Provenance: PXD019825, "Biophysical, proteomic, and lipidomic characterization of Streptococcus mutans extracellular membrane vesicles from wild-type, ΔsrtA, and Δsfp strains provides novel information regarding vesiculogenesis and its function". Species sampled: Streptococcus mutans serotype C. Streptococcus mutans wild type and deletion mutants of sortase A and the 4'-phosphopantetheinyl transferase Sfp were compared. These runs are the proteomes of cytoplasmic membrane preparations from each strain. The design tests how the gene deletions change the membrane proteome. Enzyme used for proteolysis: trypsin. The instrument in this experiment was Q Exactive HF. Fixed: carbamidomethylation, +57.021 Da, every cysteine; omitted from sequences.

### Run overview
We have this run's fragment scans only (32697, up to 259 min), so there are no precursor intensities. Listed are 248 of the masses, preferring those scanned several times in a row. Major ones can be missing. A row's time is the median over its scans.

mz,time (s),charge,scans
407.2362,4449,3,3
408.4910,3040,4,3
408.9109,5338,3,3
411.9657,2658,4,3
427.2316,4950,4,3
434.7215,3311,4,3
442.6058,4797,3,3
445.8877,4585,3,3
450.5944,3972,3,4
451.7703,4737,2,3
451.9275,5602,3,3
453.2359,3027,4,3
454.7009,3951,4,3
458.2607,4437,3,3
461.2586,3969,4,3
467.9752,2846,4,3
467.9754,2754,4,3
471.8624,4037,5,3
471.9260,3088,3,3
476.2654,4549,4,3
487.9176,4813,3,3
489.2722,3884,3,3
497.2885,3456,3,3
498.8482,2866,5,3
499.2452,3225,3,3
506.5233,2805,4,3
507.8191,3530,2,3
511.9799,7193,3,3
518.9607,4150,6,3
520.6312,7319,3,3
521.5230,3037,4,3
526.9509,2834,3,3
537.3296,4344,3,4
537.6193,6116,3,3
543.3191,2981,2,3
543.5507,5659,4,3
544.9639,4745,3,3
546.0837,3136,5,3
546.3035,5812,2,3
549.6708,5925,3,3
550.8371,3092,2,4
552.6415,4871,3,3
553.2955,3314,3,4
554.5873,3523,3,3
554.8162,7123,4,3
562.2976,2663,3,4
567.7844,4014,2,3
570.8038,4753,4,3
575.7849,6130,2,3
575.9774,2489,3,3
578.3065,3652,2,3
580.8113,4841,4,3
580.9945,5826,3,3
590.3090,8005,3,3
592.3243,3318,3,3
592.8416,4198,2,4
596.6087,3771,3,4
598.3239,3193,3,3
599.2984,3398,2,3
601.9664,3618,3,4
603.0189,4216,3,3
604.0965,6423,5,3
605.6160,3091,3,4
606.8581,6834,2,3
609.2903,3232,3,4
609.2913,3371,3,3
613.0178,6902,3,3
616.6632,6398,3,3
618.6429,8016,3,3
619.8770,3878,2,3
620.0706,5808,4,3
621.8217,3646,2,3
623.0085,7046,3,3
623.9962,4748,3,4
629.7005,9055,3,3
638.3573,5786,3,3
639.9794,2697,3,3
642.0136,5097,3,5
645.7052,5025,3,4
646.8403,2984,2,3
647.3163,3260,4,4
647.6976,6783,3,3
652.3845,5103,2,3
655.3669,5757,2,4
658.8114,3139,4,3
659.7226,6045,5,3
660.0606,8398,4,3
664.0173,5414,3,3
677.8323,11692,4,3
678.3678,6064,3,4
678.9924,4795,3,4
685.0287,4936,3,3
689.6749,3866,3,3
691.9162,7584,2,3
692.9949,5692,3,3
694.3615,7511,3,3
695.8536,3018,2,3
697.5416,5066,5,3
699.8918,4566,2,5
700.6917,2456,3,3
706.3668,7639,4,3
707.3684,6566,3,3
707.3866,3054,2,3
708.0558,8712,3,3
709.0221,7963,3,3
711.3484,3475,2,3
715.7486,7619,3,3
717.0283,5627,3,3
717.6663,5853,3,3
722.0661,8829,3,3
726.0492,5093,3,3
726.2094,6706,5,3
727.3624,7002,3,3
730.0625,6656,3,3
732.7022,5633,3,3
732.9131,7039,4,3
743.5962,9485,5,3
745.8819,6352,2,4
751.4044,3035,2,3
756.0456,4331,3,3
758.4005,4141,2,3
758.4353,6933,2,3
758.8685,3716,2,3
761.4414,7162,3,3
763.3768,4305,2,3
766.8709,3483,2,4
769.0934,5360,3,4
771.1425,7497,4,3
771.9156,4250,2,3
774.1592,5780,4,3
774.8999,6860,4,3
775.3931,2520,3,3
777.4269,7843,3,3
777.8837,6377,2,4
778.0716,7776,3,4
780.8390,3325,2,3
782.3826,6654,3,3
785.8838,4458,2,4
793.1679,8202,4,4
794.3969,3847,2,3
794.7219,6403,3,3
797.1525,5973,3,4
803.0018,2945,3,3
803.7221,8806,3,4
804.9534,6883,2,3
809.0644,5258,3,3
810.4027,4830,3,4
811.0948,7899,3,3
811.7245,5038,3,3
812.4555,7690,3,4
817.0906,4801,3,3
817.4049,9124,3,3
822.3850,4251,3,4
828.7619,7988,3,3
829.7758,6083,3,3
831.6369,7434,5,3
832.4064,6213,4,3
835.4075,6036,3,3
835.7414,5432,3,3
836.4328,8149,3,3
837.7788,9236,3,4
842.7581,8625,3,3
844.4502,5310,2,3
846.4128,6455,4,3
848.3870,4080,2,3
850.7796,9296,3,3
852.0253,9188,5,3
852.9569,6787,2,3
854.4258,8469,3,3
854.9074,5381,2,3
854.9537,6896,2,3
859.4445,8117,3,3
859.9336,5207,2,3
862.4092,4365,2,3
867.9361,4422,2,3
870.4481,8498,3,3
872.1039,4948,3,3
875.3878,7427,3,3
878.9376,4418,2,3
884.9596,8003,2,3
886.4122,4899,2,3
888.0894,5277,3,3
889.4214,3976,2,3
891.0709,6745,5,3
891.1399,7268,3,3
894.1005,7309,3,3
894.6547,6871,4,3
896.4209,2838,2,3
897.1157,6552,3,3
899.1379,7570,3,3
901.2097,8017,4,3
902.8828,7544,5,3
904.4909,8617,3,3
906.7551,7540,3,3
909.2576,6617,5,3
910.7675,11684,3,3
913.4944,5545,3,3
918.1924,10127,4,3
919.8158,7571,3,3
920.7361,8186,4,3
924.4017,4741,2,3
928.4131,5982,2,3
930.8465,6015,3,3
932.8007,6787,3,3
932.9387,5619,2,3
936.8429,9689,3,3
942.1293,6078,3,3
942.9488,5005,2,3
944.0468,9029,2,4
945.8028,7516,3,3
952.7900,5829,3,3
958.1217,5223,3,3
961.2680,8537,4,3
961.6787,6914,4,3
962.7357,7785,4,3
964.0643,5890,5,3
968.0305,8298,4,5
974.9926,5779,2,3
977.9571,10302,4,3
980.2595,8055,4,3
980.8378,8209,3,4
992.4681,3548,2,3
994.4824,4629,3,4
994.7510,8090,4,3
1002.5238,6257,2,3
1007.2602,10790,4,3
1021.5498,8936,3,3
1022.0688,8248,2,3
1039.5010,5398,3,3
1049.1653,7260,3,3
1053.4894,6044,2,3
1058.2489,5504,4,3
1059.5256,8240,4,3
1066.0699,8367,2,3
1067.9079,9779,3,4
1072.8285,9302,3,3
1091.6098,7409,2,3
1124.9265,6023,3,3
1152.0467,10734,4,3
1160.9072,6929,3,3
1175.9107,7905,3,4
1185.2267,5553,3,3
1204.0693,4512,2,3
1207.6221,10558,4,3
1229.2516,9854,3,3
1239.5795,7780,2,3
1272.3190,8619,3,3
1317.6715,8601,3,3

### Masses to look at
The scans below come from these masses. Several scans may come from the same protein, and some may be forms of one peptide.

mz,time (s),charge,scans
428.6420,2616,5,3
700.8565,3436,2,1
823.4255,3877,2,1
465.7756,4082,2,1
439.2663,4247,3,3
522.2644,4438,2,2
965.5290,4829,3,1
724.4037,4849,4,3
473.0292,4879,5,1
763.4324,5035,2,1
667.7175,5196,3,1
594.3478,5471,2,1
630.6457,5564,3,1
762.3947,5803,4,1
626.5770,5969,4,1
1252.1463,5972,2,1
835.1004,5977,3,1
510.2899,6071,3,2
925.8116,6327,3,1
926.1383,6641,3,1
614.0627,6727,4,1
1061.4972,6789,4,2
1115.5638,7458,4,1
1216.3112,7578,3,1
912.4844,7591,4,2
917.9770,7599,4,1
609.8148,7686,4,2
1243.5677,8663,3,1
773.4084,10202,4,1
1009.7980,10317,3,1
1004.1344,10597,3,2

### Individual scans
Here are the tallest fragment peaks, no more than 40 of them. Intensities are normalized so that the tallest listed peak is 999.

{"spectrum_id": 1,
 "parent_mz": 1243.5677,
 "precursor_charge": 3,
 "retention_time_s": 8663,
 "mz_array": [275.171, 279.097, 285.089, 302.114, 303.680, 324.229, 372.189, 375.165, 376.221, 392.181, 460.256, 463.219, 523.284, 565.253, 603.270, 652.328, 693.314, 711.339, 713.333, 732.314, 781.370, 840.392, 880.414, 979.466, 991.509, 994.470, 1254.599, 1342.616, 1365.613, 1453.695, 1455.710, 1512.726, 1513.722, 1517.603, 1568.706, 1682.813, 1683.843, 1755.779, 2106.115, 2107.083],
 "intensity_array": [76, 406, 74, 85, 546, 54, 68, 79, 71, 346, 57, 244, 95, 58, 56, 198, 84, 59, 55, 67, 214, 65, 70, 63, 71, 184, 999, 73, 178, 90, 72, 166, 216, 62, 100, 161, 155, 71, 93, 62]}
Rank 1: DYLAFTFQDDSGEISGNLWDAQPYNVEEFTAGK with an M+1 precursor
Estimated probability: 85%
Also possible: n/a
Protein: 3'-5' exoribonuclease YhaM family protein (IGS65_006085, A0AAX1K0H1)
Fragment annotation:
ion	m/z
y3	275.171
b2	279.097
int. WD	302.114
int. ISGN	372.189
int. PYN	375.165
y4	376.221
b3	392.181
b4	463.219
y5	523.284
y6	652.328
b6-H2O	693.314
b6	711.339
int. PYNVEE	732.314
y7	781.370
b7-H2O	840.392
y9	994.470
y11	1254.599
y12-NH3	1365.613
y13	1453.695
y14	1568.706

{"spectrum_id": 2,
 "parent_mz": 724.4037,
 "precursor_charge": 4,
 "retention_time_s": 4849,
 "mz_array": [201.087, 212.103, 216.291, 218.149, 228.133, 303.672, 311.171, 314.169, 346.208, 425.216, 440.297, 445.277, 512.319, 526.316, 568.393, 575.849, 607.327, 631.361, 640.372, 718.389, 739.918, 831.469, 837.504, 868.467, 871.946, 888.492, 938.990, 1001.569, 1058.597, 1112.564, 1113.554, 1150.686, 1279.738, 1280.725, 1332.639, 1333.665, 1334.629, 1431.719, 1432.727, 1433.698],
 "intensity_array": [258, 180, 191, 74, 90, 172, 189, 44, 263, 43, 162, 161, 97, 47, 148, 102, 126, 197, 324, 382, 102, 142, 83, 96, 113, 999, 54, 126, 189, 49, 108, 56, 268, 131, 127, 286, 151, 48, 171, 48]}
Rank 1: RGLIKPGDTIVEPTSGNTGIGLSWVGAAK
Estimated probability: 90%
Also possible: n/a
Protein: Cysteine synthase (cysK, A0AAX1JZP6)
Fragment annotation:
ion	m/z
y2	218.149
int. GIG	228.133
y4	346.208
b4	440.297
y5	445.277
b10 2+	526.316
b5	568.393
b11 2+	575.849
y6	631.361
b12 2+	640.372
y7	718.389
y8	831.469
b8	837.504
b17 2+	868.467
y9	888.492
b19-NH3 2+	938.990
y10	1001.569
y11	1058.597
b11	1150.686
b12	1279.738

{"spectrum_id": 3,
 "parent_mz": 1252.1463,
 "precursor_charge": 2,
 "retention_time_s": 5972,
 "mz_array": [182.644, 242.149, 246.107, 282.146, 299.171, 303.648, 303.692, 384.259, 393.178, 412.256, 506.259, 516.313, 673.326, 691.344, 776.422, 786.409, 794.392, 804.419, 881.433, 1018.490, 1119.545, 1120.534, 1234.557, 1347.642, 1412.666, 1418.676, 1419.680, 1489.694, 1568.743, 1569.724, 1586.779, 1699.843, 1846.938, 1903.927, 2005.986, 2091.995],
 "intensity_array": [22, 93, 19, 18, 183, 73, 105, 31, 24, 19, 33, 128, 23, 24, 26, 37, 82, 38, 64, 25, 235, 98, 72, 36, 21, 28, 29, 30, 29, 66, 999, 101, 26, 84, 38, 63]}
Rank 1: IQGISTGFIPAALDTHSYDEVIR
Estimated probability: 99%
Also possible: n/a
Protein: Cysteine synthase (cysK, A0AAX1JZP6)
Fragment annotation:
ion	m/z
b2	242.149
int. STG	246.107
b3-NH3	282.146
b3	299.171
a4	384.259
int. STGF	393.178
b4	412.256
y4	516.313
a8	776.422
b8-H2O	786.409
y6	794.392
b8	804.419
y7	881.433
y8	1018.490
y9	1119.545
y10	1234.557
y11	1347.642
y12	1418.676
y12 M+1	1419.680
y13	1489.694
y14-H2O	1568.743
y14-NH3	1569.724
y14	1586.779
y15	1699.843
y16	1846.938
y17	1903.927
y19	2091.995

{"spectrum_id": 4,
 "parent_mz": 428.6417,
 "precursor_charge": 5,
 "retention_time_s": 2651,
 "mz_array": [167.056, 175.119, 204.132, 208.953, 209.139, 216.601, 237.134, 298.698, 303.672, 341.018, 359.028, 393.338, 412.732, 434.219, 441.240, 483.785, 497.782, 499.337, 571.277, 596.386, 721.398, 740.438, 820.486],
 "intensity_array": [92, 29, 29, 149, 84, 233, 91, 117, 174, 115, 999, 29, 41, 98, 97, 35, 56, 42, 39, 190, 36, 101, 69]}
Rank 1: HVILSHHGLLEYGSPVRPK
Estimated probability: 90%
Also possible: n/a
Protein: 3'-5' exoribonuclease YhaM family protein (IGS65_006085, A0AAX1K0H1)
Fragment annotation:
ion	m/z
a2	209.139
b2	237.134
y5 2+	298.698
b7 2+	412.732
b8 2+	441.240
b9 2+	497.782
y4	499.337
y5	596.386
y7	740.438

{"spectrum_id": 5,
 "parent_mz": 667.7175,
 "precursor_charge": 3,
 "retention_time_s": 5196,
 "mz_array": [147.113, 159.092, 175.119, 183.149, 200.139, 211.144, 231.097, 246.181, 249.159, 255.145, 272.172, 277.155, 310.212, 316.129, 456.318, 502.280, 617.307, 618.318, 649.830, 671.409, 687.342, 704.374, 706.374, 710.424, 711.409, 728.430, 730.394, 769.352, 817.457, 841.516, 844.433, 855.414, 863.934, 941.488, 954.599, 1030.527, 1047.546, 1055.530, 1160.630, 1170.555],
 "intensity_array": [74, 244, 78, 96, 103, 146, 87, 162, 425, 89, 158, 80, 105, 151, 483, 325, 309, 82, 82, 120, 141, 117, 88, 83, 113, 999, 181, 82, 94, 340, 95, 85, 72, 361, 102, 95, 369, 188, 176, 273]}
Rank 1: AKIYNNITELIGNTPIVK
Estimated probability: 99%
Also possible: n/a
Protein: Cysteine synthase (cysK, A0AAX1JZP6)
Fragment annotation:
ion	m/z
y1	147.113
int. PI-CO	183.149
b2	200.139
int. PI	211.144
int. TE	231.097
y2	246.181
int. PIV	310.212
y4	456.318
y6	671.409
b6-NH3	687.342
b6	704.374
y7-H2O	710.424
y7-NH3	711.409
y7	728.430
b7	817.457
y8	841.516
y9	954.599
b9-NH3	1030.527
b9	1047.546
b10	1160.630
Another precursor seems to contribute: LYWELKDNPNLDMVPR [z=3] - y1 175.119, y2 272.172, b2 277.155, y4 502.280, y5 617.307, y6 730.394, y7 844.433, y8 941.488, y9 1055.530, y10 1170.555

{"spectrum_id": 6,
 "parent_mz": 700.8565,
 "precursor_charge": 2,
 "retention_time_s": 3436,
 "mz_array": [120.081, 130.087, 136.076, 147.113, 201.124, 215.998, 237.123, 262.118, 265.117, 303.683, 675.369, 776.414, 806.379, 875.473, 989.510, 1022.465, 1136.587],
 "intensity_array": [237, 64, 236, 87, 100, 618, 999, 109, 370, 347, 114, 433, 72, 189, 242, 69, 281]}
Rank 1: TYFNVTTNEIAK
Estimated probability: 99%
Also possible: n/a
Protein: TetR/AcrR family transcriptional regulator (IGS65_008345, A0AAX1K1R3)
Fragment annotation:
ion	m/z
imm. F	120.081
y1-NH3	130.087
imm. Y	136.076
y1	147.113
y2-NH3	201.124
a2	237.123
int. FN	262.118
b2	265.117
y6	675.369
y7	776.414
y8	875.473
y9	989.510
y10	1136.587

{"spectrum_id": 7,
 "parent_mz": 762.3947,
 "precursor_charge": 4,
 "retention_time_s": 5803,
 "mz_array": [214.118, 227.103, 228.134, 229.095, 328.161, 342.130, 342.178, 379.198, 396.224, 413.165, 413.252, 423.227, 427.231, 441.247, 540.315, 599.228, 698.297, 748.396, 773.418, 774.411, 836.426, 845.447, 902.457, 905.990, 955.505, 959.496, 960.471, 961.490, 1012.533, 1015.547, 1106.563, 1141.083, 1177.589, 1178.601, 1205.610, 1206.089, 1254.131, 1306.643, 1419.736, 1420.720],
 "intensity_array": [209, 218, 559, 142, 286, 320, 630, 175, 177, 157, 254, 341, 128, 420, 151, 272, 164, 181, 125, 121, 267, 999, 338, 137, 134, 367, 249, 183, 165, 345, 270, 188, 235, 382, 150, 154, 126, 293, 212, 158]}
Rank 1: LNNVVPEDAADVYVKLEAFNPGSSVKDR
Estimated probability: 99%
Also possible: n/a
Protein: Cysteine synthase (cysK, A0AAX1JZP6)
Fragment annotation:
ion	m/z
int. NV	214.118
int. PE	227.103
b2	228.134
int. NN	229.095
int. NNV	328.161
int. PED	342.130
b3	342.178
int. PEDA	413.165
a4	413.252
y8 2+	423.227
int. NNVV	427.231
b4	441.247
b5	540.315
y7	748.396
y14 2+	774.411
y23 3+	836.426
y8	845.447
y25 3+	902.457
y9	959.496
y18 2+	1012.533
y10	1106.563
y21 2+	1141.083
y11	1177.589
b22 2+	1178.601
y22 2+	1205.610
y23 2+	1254.131
y12	1306.643
y13	1419.736

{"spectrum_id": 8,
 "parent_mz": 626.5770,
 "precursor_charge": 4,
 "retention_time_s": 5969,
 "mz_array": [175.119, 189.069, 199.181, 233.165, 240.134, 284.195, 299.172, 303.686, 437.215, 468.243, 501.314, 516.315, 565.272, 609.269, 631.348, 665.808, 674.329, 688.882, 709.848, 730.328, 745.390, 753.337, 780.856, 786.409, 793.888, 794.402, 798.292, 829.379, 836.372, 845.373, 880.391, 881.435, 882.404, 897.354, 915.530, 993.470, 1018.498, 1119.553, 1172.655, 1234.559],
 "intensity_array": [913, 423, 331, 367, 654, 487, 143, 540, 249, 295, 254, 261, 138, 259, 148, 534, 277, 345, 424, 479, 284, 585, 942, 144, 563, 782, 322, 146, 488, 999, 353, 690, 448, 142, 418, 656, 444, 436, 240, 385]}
The same neutral mass as scan 3, in a different charge state and at about the same time. Recurring here: that scan's b3, y4, y6, y7, y8, y9 and y10.
Rank 1: IQGISTGFIPAALDTHSYDEVIR
Estimated probability: 99%
Also possible: n/a
Protein: Cysteine synthase (cysK, A0AAX1JZP6)
Fragment annotation:
ion	m/z
y1	175.119
int. PAA	240.134
b3	299.172
int. PAALD	468.243
y4	516.315
y10-NH3 2+	609.269
y5	631.348
y11-NH3 2+	665.808
y11 2+	674.329
y12 2+	709.848
b8-H2O	786.409
y14 2+	793.888
y6	794.402
y7	881.435
y8	1018.498
y9	1119.553
y10	1234.559

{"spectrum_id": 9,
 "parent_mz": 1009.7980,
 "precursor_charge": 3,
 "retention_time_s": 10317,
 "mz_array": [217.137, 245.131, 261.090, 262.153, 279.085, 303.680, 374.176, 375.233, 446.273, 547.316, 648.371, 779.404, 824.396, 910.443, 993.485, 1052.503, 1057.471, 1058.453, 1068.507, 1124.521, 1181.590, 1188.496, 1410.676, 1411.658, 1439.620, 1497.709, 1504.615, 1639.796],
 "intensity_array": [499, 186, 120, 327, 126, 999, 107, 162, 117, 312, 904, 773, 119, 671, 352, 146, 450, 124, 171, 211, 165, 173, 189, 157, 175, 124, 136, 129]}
Rank 1: IMEAEIIHMIDNIDAEMM[Oxidation]MMTTALSR with an M+1 precursor
Estimated probability: 70%
Also possible: IMEAEIIHMIDN[Deamidated]IDAEMM[Oxidation]MMTTALSR 15%; IMEAEIIHMIDNIDAEM[Oxidation]MMMTTALSR with an M+1 precursor 5%
Protein: 3'-5' exoribonuclease YhaM family protein (IGS65_006085, A0AAX1K0H1)
Fragment annotation (top candidate):
ion	m/z
a2	217.137
b2	245.131
int. ME	261.090
y2	262.153
b3	374.176
y3	375.233
y4	446.273
y5	547.316
y6	648.371
y7	779.404
y8	910.443
y9-CH4SO	993.485
y9	1057.471
b9	1068.507
y10-CH4SO	1124.521
b10	1181.590
b12	1410.676
y13-CH4SO	1439.620

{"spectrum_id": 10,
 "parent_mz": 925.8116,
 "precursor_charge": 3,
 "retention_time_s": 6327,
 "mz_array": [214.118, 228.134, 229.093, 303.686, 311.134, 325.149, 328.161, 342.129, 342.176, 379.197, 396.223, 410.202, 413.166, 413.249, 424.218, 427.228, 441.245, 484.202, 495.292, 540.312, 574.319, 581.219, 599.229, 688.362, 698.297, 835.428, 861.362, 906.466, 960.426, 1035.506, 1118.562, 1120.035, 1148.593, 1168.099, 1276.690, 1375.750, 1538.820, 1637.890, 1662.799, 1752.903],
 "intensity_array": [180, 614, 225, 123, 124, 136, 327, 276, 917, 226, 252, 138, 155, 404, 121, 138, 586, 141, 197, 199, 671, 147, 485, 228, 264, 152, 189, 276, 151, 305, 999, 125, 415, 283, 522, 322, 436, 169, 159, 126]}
Compared with scan 7, this peptide measures about 271.14 Da lighter. The peaks in common include scan 7's b2, b3, b4 and b5. Moved by the same mass: that scan's y8 to 574.319 (y6 here), y9 to 688.362 (y7 here), y10 to 835.428 (y8 here), y11 to 906.466 (y9 here), y12 to 1035.506 (y10 here).
Rank 1: LNNVVPEDAADVYVKLEAFNPGSSVK
Estimated probability: 99%
Also possible: n/a
Protein: Cysteine synthase (cysK, A0AAX1JZP6)
Fragment annotation:
ion	m/z
int. NV	214.118
b2	228.134
int. NN	229.093
b3-NH3	325.149
int. NNV	328.161
int. PED	342.129
b3	342.176
int. PEDA	413.166
a4	413.249
b4-NH3	424.218
int. NNVV	427.228
b4	441.245
int. PEDAA	484.202
b5	540.312
y6	574.319
int. PEDAAD	599.229
y7	688.362
y8	835.428
y9	906.466
y10	1035.506
y21 2+	1118.562
y11	1148.593
y22 2+	1168.099
y12	1276.690
y13	1375.750
y14	1538.820
y15	1637.890
y16	1752.903

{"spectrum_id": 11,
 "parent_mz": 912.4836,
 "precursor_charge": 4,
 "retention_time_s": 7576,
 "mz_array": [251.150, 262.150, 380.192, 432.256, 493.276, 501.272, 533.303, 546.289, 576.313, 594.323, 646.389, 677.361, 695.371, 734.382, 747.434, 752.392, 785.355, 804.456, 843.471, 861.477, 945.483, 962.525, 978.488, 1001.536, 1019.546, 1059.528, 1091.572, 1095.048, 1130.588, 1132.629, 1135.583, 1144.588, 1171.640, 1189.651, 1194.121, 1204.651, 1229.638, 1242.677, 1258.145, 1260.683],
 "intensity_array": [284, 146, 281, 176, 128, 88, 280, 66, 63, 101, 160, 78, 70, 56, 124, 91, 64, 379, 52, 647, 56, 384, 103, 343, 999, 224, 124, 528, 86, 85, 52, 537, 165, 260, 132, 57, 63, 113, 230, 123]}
Rank 1: IHELTTGPEILEAFGSHGLDAVVAGIGTGGTITGISR
Estimated probability: 99%
Also possible: n/a
Protein: Cysteine synthase (cysK, A0AAX1JZP6)
Fragment annotation:
ion	m/z
b2	251.150
y2	262.150
b3	380.192
y4	432.256
b4	493.276
y11-H2O 2+	501.272
y5	533.303
b10 2+	546.289
b5-H2O	576.313
b5	594.323
y6	646.389
b6-H2O	677.361
b6	695.371
b7-H2O	734.382
y7	747.434
b7	752.392
y8	804.456
y9-H2O	843.471
y9	861.477
y10	962.525
b9	978.488
y11-H2O	1001.536
y11	1019.546
b20 2+	1059.528
b10	1091.572
b21 2+	1095.048
y12	1132.629
b22-H2O 2+	1135.583
b22 2+	1144.588
y13-H2O	1171.640
y13	1189.651
b23 2+	1194.121
b11	1204.651
b24 2+	1229.638
y14-H2O	1242.677
b25 2+	1258.145
y14	1260.683

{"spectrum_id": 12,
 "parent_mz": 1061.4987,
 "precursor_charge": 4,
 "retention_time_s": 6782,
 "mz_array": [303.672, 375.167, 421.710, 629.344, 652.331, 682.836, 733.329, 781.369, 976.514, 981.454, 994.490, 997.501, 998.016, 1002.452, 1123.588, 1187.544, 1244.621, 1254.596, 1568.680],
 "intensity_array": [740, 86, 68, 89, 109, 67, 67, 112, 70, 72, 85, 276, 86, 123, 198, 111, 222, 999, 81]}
Rank 1: TRAGKDYLAFTFQDDSGEISGNLWDAQPYNVEEFTAGK with an M+2 precursor
Estimated probability: 40%
Also possible: TRAGKDYLAFTFQ[Deamidated]DDSGEISGNLWDAQPYNVEEFTAGK with an M+1 precursor 10%
The extra dalton could be deamidation or an isotope peak.
Protein: 3'-5' exoribonuclease YhaM family protein (IGS65_006085, A0AAX1K0H1), if the peptide is right
Fragment annotation (top candidate):
ion	m/z
int. PYN	375.167
b6	629.344
y6	652.331
y12-H2O 2+	682.836
y7	781.369
b9	976.514
y9	994.490
b10	1123.588
b22 2+	1187.544
y11	1254.596

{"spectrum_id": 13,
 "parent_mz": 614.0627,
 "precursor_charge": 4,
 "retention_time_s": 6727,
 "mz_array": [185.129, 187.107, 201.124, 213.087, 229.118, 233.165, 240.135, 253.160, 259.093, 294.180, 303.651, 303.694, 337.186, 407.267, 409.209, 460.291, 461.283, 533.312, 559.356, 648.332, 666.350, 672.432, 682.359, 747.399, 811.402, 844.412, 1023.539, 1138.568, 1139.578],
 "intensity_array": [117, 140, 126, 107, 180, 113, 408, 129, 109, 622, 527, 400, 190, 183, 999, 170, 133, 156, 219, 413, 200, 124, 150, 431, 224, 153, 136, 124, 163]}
Rank 1: EKPPVDVEEVKDYLEQM[Oxidation]LFK with an M+1 precursor
Estimated probability: 90%
Also possible: n/a
Protein: 3'-5' exoribonuclease YhaM family protein (IGS65_006085, A0AAX1K0H1)
Fragment annotation:
ion	m/z
int. VE-CO	201.124
int. VE	229.118
b2-H2O	240.135
int. EE	259.093
y2	294.180
b3-H2O	337.186
y3	407.267
int. PPVD	409.209
b5-H2O	533.312
b6-H2O	648.332
b6	666.350
y5	682.359
b7-H2O	747.399
y6	811.402
y13 2+	844.412

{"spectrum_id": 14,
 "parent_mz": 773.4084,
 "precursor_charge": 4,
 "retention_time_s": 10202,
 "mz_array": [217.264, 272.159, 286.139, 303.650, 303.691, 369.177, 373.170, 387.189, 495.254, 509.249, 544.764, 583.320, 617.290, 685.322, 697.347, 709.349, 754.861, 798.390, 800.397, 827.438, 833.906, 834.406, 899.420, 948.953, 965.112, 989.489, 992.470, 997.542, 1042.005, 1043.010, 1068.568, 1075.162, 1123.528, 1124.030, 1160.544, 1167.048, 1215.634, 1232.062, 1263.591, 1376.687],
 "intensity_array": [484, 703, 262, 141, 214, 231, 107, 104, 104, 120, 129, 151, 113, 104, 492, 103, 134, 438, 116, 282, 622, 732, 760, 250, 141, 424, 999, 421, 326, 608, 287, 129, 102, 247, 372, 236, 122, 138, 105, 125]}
Rank 1: LADSIGDIYEELDKSLLFAGIMLHDLAK
Estimated probability: 60%
Also possible: n/a
Protein: 3'-5' exoribonuclease YhaM family protein (IGS65_006085, A0AAX1K0H1), if the peptide is right
Fragment annotation:
ion	m/z
a3	272.159
b4-H2O	369.177
b4	387.189
y5	583.320
y7	827.438
y9	997.542
y10	1068.568
y11	1215.634

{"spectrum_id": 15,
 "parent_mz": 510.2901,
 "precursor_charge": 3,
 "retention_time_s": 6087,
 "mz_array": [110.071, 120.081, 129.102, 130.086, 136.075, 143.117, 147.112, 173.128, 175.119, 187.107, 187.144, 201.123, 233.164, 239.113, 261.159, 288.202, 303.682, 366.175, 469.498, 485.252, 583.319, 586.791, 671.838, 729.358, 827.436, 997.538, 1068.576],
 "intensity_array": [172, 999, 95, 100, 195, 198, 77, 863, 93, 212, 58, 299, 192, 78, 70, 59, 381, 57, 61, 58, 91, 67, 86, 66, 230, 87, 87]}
Rank 1: SLLFAGIMLHDLAK
Estimated probability: 90%
Also possible: n/a
Protein: 3'-5' exoribonuclease YhaM family protein (IGS65_006085, A0AAX1K0H1)
Fragment annotation:
ion	m/z
imm. H	110.071
imm. F	120.081
y1-H2O	129.102
y1-NH3	130.086
y1	147.112
a2	173.128
b2	201.123
int. LF-CO	233.164
int. LF	261.159
int. LHD	366.175
y5	583.319
y7	827.436
y9	997.538
y10	1068.576

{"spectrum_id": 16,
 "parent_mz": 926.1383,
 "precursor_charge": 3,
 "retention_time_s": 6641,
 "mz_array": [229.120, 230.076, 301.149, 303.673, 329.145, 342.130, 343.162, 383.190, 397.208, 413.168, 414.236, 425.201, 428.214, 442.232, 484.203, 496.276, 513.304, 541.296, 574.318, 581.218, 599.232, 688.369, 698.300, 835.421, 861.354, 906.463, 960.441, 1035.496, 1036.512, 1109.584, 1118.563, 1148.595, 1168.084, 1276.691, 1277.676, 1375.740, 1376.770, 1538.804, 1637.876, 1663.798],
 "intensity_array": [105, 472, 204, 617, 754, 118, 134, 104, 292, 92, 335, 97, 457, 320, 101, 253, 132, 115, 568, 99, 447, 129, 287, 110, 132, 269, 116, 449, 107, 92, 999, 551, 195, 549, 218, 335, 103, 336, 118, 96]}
Relative to scan 10, this peptide measures about 0.98 Da heavier. The peaks in common include scan 10's y10, y11, y12, y13, y14, y15, y21 2+ and y22 2+. Shifted by that mass: scan 10's b2 to 229.120, b3 to 343.162, b4 to 442.232, b5 to 541.296.
Rank 1: LN[Deamidated]NVVPEDAADVYVKLEAFNPGSSVK
Estimated probability: 95%
Also possible: n/a
Protein: Cysteine synthase (cysK, A0AAX1JZP6)
Fragment annotation:
ion	m/z
b2	229.120
int. N[Deamidated]N	230.076
int. N[Deamidated]NV	329.145
int. PED	342.130
b3	343.162
int. PEDA	413.168
a4	414.236
b4-NH3	425.201
int. N[Deamidated]NVV	428.214
b4	442.232
int. PEDAA	484.203
a5	513.304
b5	541.296
y6	574.318
int. PEDAAD	599.232
y7	688.369
y8	835.421
y9	906.463
y10	1035.496
b19-NH3 2+	1036.512
y21 2+	1118.563
y11	1148.595
y22 2+	1168.084
y12	1276.691
y13	1375.740
y14	1538.804
y15	1637.876

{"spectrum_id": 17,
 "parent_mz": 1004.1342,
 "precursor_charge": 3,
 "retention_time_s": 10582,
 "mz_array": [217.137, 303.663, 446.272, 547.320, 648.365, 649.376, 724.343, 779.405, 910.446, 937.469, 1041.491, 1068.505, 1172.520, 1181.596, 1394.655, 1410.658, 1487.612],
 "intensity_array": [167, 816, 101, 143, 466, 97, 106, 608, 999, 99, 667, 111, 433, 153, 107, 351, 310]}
Rank 1: IMEAEIIHMIDNIDAEMMMMTTALSR
Estimated probability: 90%
Also possible: n/a
Protein: 3'-5' exoribonuclease YhaM family protein (IGS65_006085, A0AAX1K0H1)
Fragment annotation:
ion	m/z
a2	217.137
y4	446.272
y5	547.320
y6	648.365
y7	779.405
y8	910.446
b8	937.469
y9	1041.491
b9	1068.505
y10	1172.520
b10	1181.596
b12	1410.658
y13	1487.612

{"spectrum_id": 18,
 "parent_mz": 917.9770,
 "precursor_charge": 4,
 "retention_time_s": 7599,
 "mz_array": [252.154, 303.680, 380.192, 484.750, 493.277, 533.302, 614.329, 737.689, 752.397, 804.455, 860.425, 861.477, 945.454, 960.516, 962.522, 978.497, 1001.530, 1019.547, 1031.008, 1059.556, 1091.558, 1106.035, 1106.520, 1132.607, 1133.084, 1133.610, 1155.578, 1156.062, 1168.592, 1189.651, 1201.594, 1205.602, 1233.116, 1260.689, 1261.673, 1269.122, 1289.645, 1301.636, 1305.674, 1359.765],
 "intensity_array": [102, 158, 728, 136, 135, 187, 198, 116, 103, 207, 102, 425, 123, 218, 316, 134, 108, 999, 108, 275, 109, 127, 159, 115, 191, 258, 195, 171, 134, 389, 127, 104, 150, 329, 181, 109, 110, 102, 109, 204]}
Compared with scan 11, this peptide measures about 21.97 Da heavier. The peaks in common include that scan's b10, y5, y8, y9, y10, y11, y13 and y14. Shifted by that mass, divided by the ion's charge: scan 11's b21 2+ to 1106.035, b22 2+ to 1155.578, b25 2+ to 1269.122.
Rank 1: IHELTTGPEILEAFGSHGLDAVVAGIGTGGTITGISR and a sodium ion in place of a proton (+21.982 Da), position not fixed by the fragments
Estimated probability: 90%
Also possible: n/a
Protein: Cysteine synthase (cysK, A0AAX1JZP6)
Fragment annotation:
ion	m/z
b3	380.192
b4	493.277
y5	533.302
b21 3+	737.689
b7	752.397
y8	804.455
y9	861.477
y10	962.522
b9	978.497
y11-H2O	1001.530
y11	1019.547
y23 2+	1059.556
b10	1091.558
b21 2+	1106.035
y24 2+	1133.084
b22 2+	1155.578
y25 2+	1168.592
y13	1189.651
y26 2+	1233.116
y14	1260.689
b25 2+	1269.122
y27 2+	1289.645
y15	1359.765

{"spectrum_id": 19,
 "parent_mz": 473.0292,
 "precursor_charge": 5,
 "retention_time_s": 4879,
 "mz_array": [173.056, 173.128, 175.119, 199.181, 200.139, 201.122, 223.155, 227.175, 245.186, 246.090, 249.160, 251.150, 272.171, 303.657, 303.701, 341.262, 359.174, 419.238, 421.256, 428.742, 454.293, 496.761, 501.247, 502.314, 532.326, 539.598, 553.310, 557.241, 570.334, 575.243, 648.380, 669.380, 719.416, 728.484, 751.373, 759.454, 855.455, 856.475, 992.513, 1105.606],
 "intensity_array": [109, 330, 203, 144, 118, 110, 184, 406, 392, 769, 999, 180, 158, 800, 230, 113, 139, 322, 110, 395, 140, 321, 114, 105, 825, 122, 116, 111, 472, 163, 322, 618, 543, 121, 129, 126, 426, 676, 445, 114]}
Rank 1: MNIESLGN[Deamidated]GDSHLHWHLFPR
Estimated probability: 90%
Also possible: n/a
Protein: HIT family protein (IGS65_006130, A0AAX1K1B9)
Fragment annotation:
ion	m/z
int. GN[Deamidated]	173.056
int. SL-CO	173.128
y1	175.119
int. SL	201.122
int. HL-CO	223.155
b2	246.090
int. HL	251.150
y2	272.171
b3	359.174
y3	419.238
y7 2+	496.761
y12 3+	501.247
y4	532.326
y13 3+	539.598
y8 2+	553.310
b5-H2O	557.241
b5	575.243
y5	669.380
y12 2+	751.373
y6	855.455
y7	992.513
y8	1105.606

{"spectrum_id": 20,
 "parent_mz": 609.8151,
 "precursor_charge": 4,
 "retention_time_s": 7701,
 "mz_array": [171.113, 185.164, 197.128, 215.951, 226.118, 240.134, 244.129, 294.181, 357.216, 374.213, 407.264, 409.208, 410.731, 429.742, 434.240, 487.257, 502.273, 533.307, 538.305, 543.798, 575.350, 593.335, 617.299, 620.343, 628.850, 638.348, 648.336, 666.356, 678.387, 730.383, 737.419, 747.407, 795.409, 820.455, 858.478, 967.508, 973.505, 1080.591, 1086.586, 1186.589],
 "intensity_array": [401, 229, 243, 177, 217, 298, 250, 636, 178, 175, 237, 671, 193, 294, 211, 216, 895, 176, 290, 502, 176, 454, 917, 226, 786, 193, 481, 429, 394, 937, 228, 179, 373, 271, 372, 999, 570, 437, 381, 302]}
Rank 1: EKPPVDVEEVKDYLEQMLFK
Estimated probability: 90%
Also possible: n/a
Protein: 3'-5' exoribonuclease YhaM family protein (IGS65_006085, A0AAX1K0H1)
Fragment annotation:
ion	m/z
b2-H2O	240.134
y2	294.181
int. EVK	357.216
y3	407.264
int. PPVD	409.208
b4-H2O	434.240
b5-H2O	533.307
y4	538.305
a6	638.348
b6-H2O	648.336
b6	666.356
b7-H2O	747.407
y6	795.409
y9	1186.589

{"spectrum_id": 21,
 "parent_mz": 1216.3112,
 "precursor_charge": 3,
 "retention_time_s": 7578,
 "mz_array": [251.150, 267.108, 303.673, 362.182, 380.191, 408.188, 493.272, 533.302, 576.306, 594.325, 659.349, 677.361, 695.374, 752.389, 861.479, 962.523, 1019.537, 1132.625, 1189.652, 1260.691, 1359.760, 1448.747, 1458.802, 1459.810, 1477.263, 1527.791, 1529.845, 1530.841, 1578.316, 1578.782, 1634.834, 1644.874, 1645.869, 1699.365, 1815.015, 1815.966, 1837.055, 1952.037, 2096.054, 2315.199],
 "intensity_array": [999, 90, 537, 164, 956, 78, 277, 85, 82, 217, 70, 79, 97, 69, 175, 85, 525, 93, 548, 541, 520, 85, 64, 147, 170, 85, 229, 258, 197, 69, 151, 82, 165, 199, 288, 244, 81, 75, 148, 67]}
Same neutral mass as scan 11, at another charge and at about the same time. Recurring here: scan 11's b7, y5, y9, y10, y11, y12, y13 and y14.
Rank 1: IHELTTGPEILEAFGSHGLDAVVAGIGTGGTITGISR
Estimated probability: 99%
Also possible: n/a
Protein: Cysteine synthase (cysK, A0AAX1JZP6)
Fragment annotation:
ion	m/z
b2	251.150
int. HE	267.108
b3-H2O	362.182
b3	380.191
b4	493.272
y5	533.302
b5-H2O	576.306
b5	594.325
b6-H2O	677.361
b6	695.374
b7	752.389
y9	861.479
y10	962.523
y11	1019.537
y12	1132.625
y13	1189.652
y14	1260.691
y15	1359.760
y16	1458.802
y17	1529.845
y17 M+1	1530.841
y18	1644.874
y20	1815.015
y21	1952.037

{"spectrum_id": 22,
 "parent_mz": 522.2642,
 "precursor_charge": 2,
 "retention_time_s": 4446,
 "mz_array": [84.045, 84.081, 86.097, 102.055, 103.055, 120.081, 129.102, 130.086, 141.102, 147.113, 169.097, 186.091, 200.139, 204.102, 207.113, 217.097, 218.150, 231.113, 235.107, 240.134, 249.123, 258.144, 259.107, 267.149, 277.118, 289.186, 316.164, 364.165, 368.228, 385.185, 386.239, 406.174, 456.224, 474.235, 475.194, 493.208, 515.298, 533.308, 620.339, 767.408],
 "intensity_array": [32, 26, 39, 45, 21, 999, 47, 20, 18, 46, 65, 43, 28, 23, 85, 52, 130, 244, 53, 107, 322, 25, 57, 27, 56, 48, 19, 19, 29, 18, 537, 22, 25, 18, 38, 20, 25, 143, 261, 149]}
Rank 1: EFFSFPAAK
Estimated probability: 99%
Also possible: n/a
Protein: 3'-5' exoribonuclease YhaM family protein (IGS65_006085, A0AAX1K0H1)
Fragment annotation:
ion	m/z
imm. E-H2O	84.045
imm. K-NH3	84.081
a1	102.055
imm. F	120.081
y1-H2O	129.102
y1-NH3	130.086
int. PA-CO	141.102
y1	147.113
int. PA	169.097
y2-H2O	200.139
int. FS-CO	207.113
int. FS-H2O	217.097
y2	218.150
int. FS	235.107
int. PAA	240.134
a2	249.123
b2-H2O	259.107
b2	277.118
y3	289.186
int. FPA	316.164
y4-H2O	368.228
y4	386.239
b3-H2O	406.174
b4-H2O	493.208
y5	533.308
y6	620.339
y7	767.408

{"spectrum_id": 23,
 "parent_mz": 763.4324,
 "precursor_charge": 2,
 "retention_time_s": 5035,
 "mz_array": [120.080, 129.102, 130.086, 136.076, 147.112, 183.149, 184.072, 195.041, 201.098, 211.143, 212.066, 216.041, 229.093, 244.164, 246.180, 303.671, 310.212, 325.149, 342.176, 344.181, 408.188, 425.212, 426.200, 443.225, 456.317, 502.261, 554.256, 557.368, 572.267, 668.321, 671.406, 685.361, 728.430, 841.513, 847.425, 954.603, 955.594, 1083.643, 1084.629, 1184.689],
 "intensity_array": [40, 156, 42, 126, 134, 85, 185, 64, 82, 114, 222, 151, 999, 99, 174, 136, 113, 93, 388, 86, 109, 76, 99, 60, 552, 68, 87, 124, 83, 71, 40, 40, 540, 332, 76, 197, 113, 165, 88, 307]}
Relative to scan 5, this peptide measures about 475.28 Da lighter. Recurring here: scan 5's y1, y2, y4, y6, y7, y8 and y9. Moved by the same mass: that scan's b6 to 229.093 (b2 here), b7 to 342.176 (b3 here), b9 to 572.267 (b5 here).
Rank 1: NNITELIGNTPIVK
Estimated probability: 99%
Also possible: n/a
Protein: Cysteine synthase (cysK, A0AAX1JZP6)
Fragment annotation:
ion	m/z
y1-H2O	129.102
y1-NH3	130.086
y1	147.112
int. PI-CO	183.149
a2	201.098
int. PI	211.143
b2-NH3	212.066
b2	229.093
y2	246.180
int. PIV	310.212
b3-NH3	325.149
b3	342.176
int. ITE	344.181
b4-H2O	425.212
b4-NH3	426.200
b4	443.225
y4	456.317
b5-H2O	554.256
y5	557.368
b5	572.267
b6-NH3	668.321
y6	671.406
y7	728.430
y8	841.513
y9	954.603
y10	1083.643
y11	1184.689

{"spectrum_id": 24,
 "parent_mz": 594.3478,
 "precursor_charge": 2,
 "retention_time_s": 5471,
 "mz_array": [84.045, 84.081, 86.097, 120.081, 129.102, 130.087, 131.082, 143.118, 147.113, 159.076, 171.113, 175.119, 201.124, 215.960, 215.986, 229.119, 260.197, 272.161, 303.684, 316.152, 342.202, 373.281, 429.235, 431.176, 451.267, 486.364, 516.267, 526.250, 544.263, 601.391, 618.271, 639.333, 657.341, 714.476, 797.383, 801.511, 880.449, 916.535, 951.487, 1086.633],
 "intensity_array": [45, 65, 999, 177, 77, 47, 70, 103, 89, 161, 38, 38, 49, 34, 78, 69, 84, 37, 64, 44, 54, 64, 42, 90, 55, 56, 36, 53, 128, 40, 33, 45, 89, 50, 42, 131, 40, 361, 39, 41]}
Rank 1: TGIDSLDLIIK
Estimated probability: 99%
Also possible: n/a
Protein: TetR/AcrR family transcriptional regulator (IGS65_008345, A0AAX1K1R3)
Fragment annotation:
ion	m/z
imm. K-NH3	84.081
imm. L/I	86.097
y1-H2O	129.102
y1-NH3	130.087
a2	131.082
int. GI-CO	143.118
y1	147.113
b2	159.076
int. GI	171.113
int. SL	201.124
int. ID	229.119
y2	260.197
b3	272.161
int. IDS	316.152
int. LDL	342.202
y3	373.281
int. IDSL	429.235
int. DSLD	431.176
y4	486.364
y5	601.391
y6	714.476
y7	801.511
y8	916.535
y10	1086.633

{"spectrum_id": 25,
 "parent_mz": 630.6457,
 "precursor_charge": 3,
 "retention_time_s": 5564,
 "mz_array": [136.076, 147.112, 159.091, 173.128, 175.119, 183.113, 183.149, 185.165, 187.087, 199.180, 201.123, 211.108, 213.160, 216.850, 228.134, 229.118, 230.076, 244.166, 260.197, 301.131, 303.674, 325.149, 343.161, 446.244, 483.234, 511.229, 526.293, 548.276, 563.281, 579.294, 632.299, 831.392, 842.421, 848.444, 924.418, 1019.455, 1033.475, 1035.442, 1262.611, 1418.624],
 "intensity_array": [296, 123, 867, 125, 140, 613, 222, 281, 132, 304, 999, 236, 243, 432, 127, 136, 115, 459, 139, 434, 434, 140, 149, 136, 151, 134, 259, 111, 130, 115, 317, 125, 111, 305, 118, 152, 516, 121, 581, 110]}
Rank 1: EVGGWVPLQFDNPANPK with a sodium ion in place of a proton (+21.982 Da) (unlocalised)
Estimated probability: 40%
Also possible: n/a
Protein: Cysteine synthase (cysK, A0AAX1JZP6), if the peptide is right
Fragment annotation:
ion	m/z
y1	147.112
imm. W	159.091
a2	201.123
b2-H2O	211.108
b2	229.118
y2	244.166
int. GGW	301.131
b4-H2O	325.149
b4	343.161
b5-H2O	511.229
y5	526.293
y8	924.418
y9-NH3	1035.442
y11	1262.611

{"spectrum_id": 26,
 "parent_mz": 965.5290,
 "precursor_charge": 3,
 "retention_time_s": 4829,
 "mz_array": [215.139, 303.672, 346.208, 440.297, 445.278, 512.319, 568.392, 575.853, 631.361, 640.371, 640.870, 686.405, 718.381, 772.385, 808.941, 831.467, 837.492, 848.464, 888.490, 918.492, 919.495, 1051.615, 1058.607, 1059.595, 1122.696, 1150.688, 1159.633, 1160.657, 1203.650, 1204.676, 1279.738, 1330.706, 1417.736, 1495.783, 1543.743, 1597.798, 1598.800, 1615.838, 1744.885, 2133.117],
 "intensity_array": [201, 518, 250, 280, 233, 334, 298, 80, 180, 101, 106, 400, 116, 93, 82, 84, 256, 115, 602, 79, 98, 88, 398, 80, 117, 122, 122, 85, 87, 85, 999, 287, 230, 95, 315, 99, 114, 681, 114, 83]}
The same neutral mass as scan 2, in a different charge state and at about the same time. The peaks in common include scan 2's b12 2+, y4, y5, y6, y7, y8, y9 and y11.
Rank 1: RGLIKPGDTIVEPTSGNTGIGLSWVGAAK
Estimated probability: 99%
Also possible: n/a
Protein: Cysteine synthase (cysK, A0AAX1JZP6)
Fragment annotation:
ion	m/z
int. TI	215.139
y4	346.208
b4	440.297
y5	445.278
b5	568.392
b11 2+	575.853
y6	631.361
b12 2+	640.371
b12 2+ M+1	640.870
y7	718.381
y8	831.467
b8	837.492
y9	888.490
b10	1051.615
y11	1058.607
a11	1122.696
b11	1150.688
y12	1159.633
b12	1279.738
y14	1330.706
y15	1417.736
y17-NH3	1598.800
y17	1615.838
y18	1744.885

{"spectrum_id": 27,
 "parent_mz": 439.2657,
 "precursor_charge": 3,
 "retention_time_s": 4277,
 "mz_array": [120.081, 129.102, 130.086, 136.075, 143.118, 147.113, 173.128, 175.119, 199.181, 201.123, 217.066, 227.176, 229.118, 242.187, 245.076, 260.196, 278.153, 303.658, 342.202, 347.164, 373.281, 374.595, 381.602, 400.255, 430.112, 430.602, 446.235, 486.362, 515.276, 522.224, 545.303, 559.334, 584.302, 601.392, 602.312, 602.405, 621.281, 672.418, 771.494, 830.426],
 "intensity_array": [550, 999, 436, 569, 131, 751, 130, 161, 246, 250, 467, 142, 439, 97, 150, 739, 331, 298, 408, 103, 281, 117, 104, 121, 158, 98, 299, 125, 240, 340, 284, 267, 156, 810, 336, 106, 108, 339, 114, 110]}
Relative to scan 24, the neutral mass is about 128.09 Da heavier. Shared peaks include scan 24's y1, y2, y3, y4 and y5. Moved by the same mass: that scan's b3 to 400.255 (b4 here).
Rank 1: KTGIDSLDLIIK
Estimated probability: 99%
Also possible: n/a
Protein: TetR/AcrR family transcriptional regulator (IGS65_008345, A0AAX1K1R3)
Fragment annotation:
ion	m/z
y1-H2O	129.102
y1-NH3	130.086
y1	147.113
y2-H2O	242.187
y2	260.196
int. LDL	342.202
y3	373.281
b4	400.255
y4	486.362
b5	515.276
b6-H2O	584.302
y5	601.392
b6	602.312
b8	830.426
Another precursor seems to contribute: LRFAALVVVGDR [z=3] - y1 175.119, y3 347.164, y4 446.235, y5 545.303, b5 559.334, b6 672.418

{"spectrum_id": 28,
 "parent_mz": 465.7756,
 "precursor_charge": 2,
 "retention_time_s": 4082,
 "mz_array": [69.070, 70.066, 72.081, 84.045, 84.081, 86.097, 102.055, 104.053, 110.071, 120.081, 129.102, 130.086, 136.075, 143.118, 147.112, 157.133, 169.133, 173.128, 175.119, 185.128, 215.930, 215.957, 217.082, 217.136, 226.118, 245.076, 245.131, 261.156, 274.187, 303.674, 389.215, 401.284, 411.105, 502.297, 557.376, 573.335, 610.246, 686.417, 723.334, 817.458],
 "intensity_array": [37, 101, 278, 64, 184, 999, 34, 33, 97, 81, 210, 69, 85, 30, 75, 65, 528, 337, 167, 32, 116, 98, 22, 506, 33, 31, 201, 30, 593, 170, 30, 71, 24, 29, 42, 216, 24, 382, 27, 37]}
Rank 1: LMIALDVR
Estimated probability: 99%
Also possible: n/a
Protein: GTP cyclohydrolase 1 type 2 homolog (ORF4, P95777)
Fragment annotation:
ion	m/z
imm. V	72.081
imm. L/I	86.097
imm. M	104.053
int. IA-CO	157.133
y1	175.119
int. IA	185.128
a2	217.136
b2	245.131
y2	274.187
y3	389.215
y4	502.297
y5	573.335
y6	686.417
y7	817.458

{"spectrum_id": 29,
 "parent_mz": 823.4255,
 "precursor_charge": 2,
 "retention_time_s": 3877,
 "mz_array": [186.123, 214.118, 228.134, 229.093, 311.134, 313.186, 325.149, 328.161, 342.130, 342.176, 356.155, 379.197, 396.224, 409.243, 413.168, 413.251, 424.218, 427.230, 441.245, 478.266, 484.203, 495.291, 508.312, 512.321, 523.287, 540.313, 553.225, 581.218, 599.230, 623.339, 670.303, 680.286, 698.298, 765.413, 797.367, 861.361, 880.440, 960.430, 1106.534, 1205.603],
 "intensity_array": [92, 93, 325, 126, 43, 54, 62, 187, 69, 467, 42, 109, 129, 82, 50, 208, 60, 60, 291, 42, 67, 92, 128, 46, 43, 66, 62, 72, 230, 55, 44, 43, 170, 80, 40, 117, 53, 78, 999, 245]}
Against scan 10, the neutral mass is about 1129.58 Da lighter. Shared peaks include scan 10's b2, b3, b4 and b5. Shifted by that mass: that scan's y14 to 409.243 (y3 here), y15 to 508.312 (y4 here), y16 to 623.339 (y5 here).
Rank 1: LNNVVPEDAADVYVK
Estimated probability: 99%
Also possible: n/a
Protein: Cysteine synthase (cysK, A0AAX1JZP6)
Fragment annotation:
ion	m/z
int. NV-CO	186.123
int. NV	214.118
b2	228.134
int. NN	229.093
int. NVV	313.186
b3-NH3	325.149
int. NNV	328.161
int. PED	342.130
b3	342.176
y3	409.243
int. PEDA	413.168
a4	413.251
b4-NH3	424.218
int. NNVV	427.230
b4	441.245
int. PEDAA	484.203
y4	508.312
a5	512.321
b5-NH3	523.287
b5	540.313
int. PEDAAD	599.230
y5	623.339
y7	765.413
y8	880.440
y10	1106.534
y11	1205.603

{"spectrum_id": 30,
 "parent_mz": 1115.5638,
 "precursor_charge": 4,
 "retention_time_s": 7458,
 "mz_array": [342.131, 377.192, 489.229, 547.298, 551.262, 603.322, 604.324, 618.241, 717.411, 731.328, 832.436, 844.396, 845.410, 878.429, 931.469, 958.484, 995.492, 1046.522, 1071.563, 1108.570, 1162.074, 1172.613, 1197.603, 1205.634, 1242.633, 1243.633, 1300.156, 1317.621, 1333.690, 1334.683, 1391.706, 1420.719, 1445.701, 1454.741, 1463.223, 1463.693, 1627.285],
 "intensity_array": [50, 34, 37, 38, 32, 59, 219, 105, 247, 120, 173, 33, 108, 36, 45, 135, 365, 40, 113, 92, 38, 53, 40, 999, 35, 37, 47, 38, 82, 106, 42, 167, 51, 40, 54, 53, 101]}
Rank 1: no peptide assigned
A peptide near this m/z would explain some peaks: KVPEDFEIITSNDSTIALYTRPNMTSISQPIYDLGAVAMR [z=4] - y6 604.324, y7 717.411, y8 832.436, b8 958.484, y9 995.492, b10 1172.613, y11 1205.634, y12 1333.690, y13 1420.719

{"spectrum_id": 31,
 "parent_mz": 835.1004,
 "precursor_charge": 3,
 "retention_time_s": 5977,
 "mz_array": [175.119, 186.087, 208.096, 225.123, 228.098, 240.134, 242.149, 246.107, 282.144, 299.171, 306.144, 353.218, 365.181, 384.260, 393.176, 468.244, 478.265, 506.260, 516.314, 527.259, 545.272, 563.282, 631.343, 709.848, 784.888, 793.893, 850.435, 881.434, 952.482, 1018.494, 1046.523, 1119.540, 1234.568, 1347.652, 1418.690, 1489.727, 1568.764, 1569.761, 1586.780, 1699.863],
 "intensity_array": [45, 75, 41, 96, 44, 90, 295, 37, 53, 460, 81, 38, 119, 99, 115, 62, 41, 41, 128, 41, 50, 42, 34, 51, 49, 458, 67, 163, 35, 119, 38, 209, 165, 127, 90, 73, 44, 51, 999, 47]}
The same neutral mass as scan 8, in a different charge state and at about the same time. Recurring here: scan 8's y4, y5, y7, y8, y9, y10, y12 2+ and y14 2+.
Rank 1: IQGISTGFIPAALDTHSYDEVIR
Estimated probability: 99%
Also possible: n/a
Protein: Cysteine synthase (cysK, A0AAX1JZP6)
Fragment annotation:
ion	m/z
y1	175.119
int. QG	186.087
b2-NH3	225.123
int. STG-H2O	228.098
int. PAA	240.134
b2	242.149
int. STG	246.107
b3-NH3	282.144
b3	299.171
int. TGF	306.144
int. IPAA	353.218
int. STGF	393.176
int. PAALD	468.244
y4	516.314
y5	631.343
y12 2+	709.848
y14-H2O 2+	784.888
y14 2+	793.893
y15 2+	850.435
y7	881.434
y17 2+	952.482
y8	1018.494
y19 2+	1046.523
y9	1119.540
y10	1234.568
y11	1347.652
y12	1418.690
y13	1489.727
y14-H2O	1568.764
y14-NH3	1569.761
y14	1586.780
y15	1699.863

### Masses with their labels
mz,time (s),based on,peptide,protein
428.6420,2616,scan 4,HVILSHHGLLEYGSPVRPK,3'-5' exoribonuclease YhaM family protein (A0AAX1K0H1)
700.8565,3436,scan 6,TYFNVTTNEIAK,TetR/AcrR family transcriptional regulator (A0AAX1K1R3)
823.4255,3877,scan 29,LNNVVPEDAADVYVK,cysK
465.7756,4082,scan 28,LMIALDVR,ORF4
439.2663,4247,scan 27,KTGIDSLDLIIK,TetR/AcrR family transcriptional regulator (A0AAX1K1R3)
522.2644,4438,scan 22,EFFSFPAAK,3'-5' exoribonuclease YhaM family protein (A0AAX1K0H1)
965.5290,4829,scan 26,RGLIKPGDTIVEPTSGNTGIGLSWVGAAK,cysK
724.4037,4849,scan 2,RGLIKPGDTIVEPTSGNTGIGLSWVGAAK,cysK
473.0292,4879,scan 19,MNIESLGN[Deamidated]GDSHLHWHLFPR,HIT family protein (A0AAX1K1B9)
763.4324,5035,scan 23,NNITELIGNTPIVK,cysK
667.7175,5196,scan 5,AKIYNNITELIGNTPIVK,cysK
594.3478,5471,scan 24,TGIDSLDLIIK,TetR/AcrR family transcriptional regulator (A0AAX1K1R3)
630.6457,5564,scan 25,"EVGGWVPLQFDNPANPK and a sodium ion in place of a proton (+21.982 Da), position not fixed by the fragments (only a guess)","cysK, if the peptide is right"
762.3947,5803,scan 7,LNNVVPEDAADVYVKLEAFNPGSSVKDR,cysK
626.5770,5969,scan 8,IQGISTGFIPAALDTHSYDEVIR,cysK
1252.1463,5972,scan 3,IQGISTGFIPAALDTHSYDEVIR,cysK
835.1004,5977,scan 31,IQGISTGFIPAALDTHSYDEVIR,cysK
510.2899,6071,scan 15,SLLFAGIMLHDLAK,3'-5' exoribonuclease YhaM family protein (A0AAX1K0H1)
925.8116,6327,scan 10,LNNVVPEDAADVYVKLEAFNPGSSVK,cysK
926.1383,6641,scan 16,LN[Deamidated]NVVPEDAADVYVKLEAFNPGSSVK,cysK
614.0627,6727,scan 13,EKPPVDVEEVKDYLEQM[Oxidation]LFK with an M+1 precursor,3'-5' exoribonuclease YhaM family protein (A0AAX1K0H1)
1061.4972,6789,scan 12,TRAGKDYLAFTFQDDSGEISGNLWDAQPYNVEEFTAGK with an M+2 precursor (only a guess),"3'-5' exoribonuclease YhaM family protein (A0AAX1K0H1), if the peptide is right"
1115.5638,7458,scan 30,unknown,-
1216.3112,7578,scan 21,IHELTTGPEILEAFGSHGLDAVVAGIGTGGTITGISR,cysK
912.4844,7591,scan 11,IHELTTGPEILEAFGSHGLDAVVAGIGTGGTITGISR,cysK
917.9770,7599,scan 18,IHELTTGPEILEAFGSHGLDAVVAGIGTGGTITGISR with a sodium ion in place of a proton (+21.982 Da) (unlocalised),cysK
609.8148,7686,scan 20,EKPPVDVEEVKDYLEQMLFK,3'-5' exoribonuclease YhaM family protein (A0AAX1K0H1)
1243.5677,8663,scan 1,DYLAFTFQDDSGEISGNLWDAQPYNVEEFTAGK with an M+1 precursor,3'-5' exoribonuclease YhaM family protein (A0AAX1K0H1)
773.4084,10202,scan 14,LADSIGDIYEELDKSLLFAGIMLHDLAK (uncertain),"3'-5' exoribonuclease YhaM family protein (A0AAX1K0H1), if the peptide is right"
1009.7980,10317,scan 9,IMEAEIIHMIDNIDAEMM[Oxidation]MMTTALSR with an M+1 precursor (modification uncertain),3'-5' exoribonuclease YhaM family protein (A0AAX1K0H1)
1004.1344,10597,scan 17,IMEAEIIHMIDNIDAEMMMMTTALSR,3'-5' exoribonuclease YhaM family protein (A0AAX1K0H1)

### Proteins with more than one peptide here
- Scans 1, 4, 9, 13, 15, 17, 20 and 22: 6 peptides of 3'-5' exoribonuclease YhaM family protein (IGS65_006085, A0AAX1K0H1). These scans cover residues 31-63, 101-120, 140-148, 182-195 and 245-289 of its 322 residues. Scans 12 and 14 may belong here too.
- Scans 2, 3, 5, 7, 8, 10, 11, 16, 18, 21, 23, 26, 29 and 31: 8 peptides of Cysteine synthase (cysK, A0AAX1JZP6). These scans cover residues 2-47, 59-87, 153-189 and 221-243 of its 308 residues. Scan 25 may belong here too.
- Scans 6, 24 and 27: 3 peptides of TetR/AcrR family transcriptional regulator (IGS65_008345, A0AAX1K1R3). These scans cover residues 32-43 and 192-203 of its 206 residues.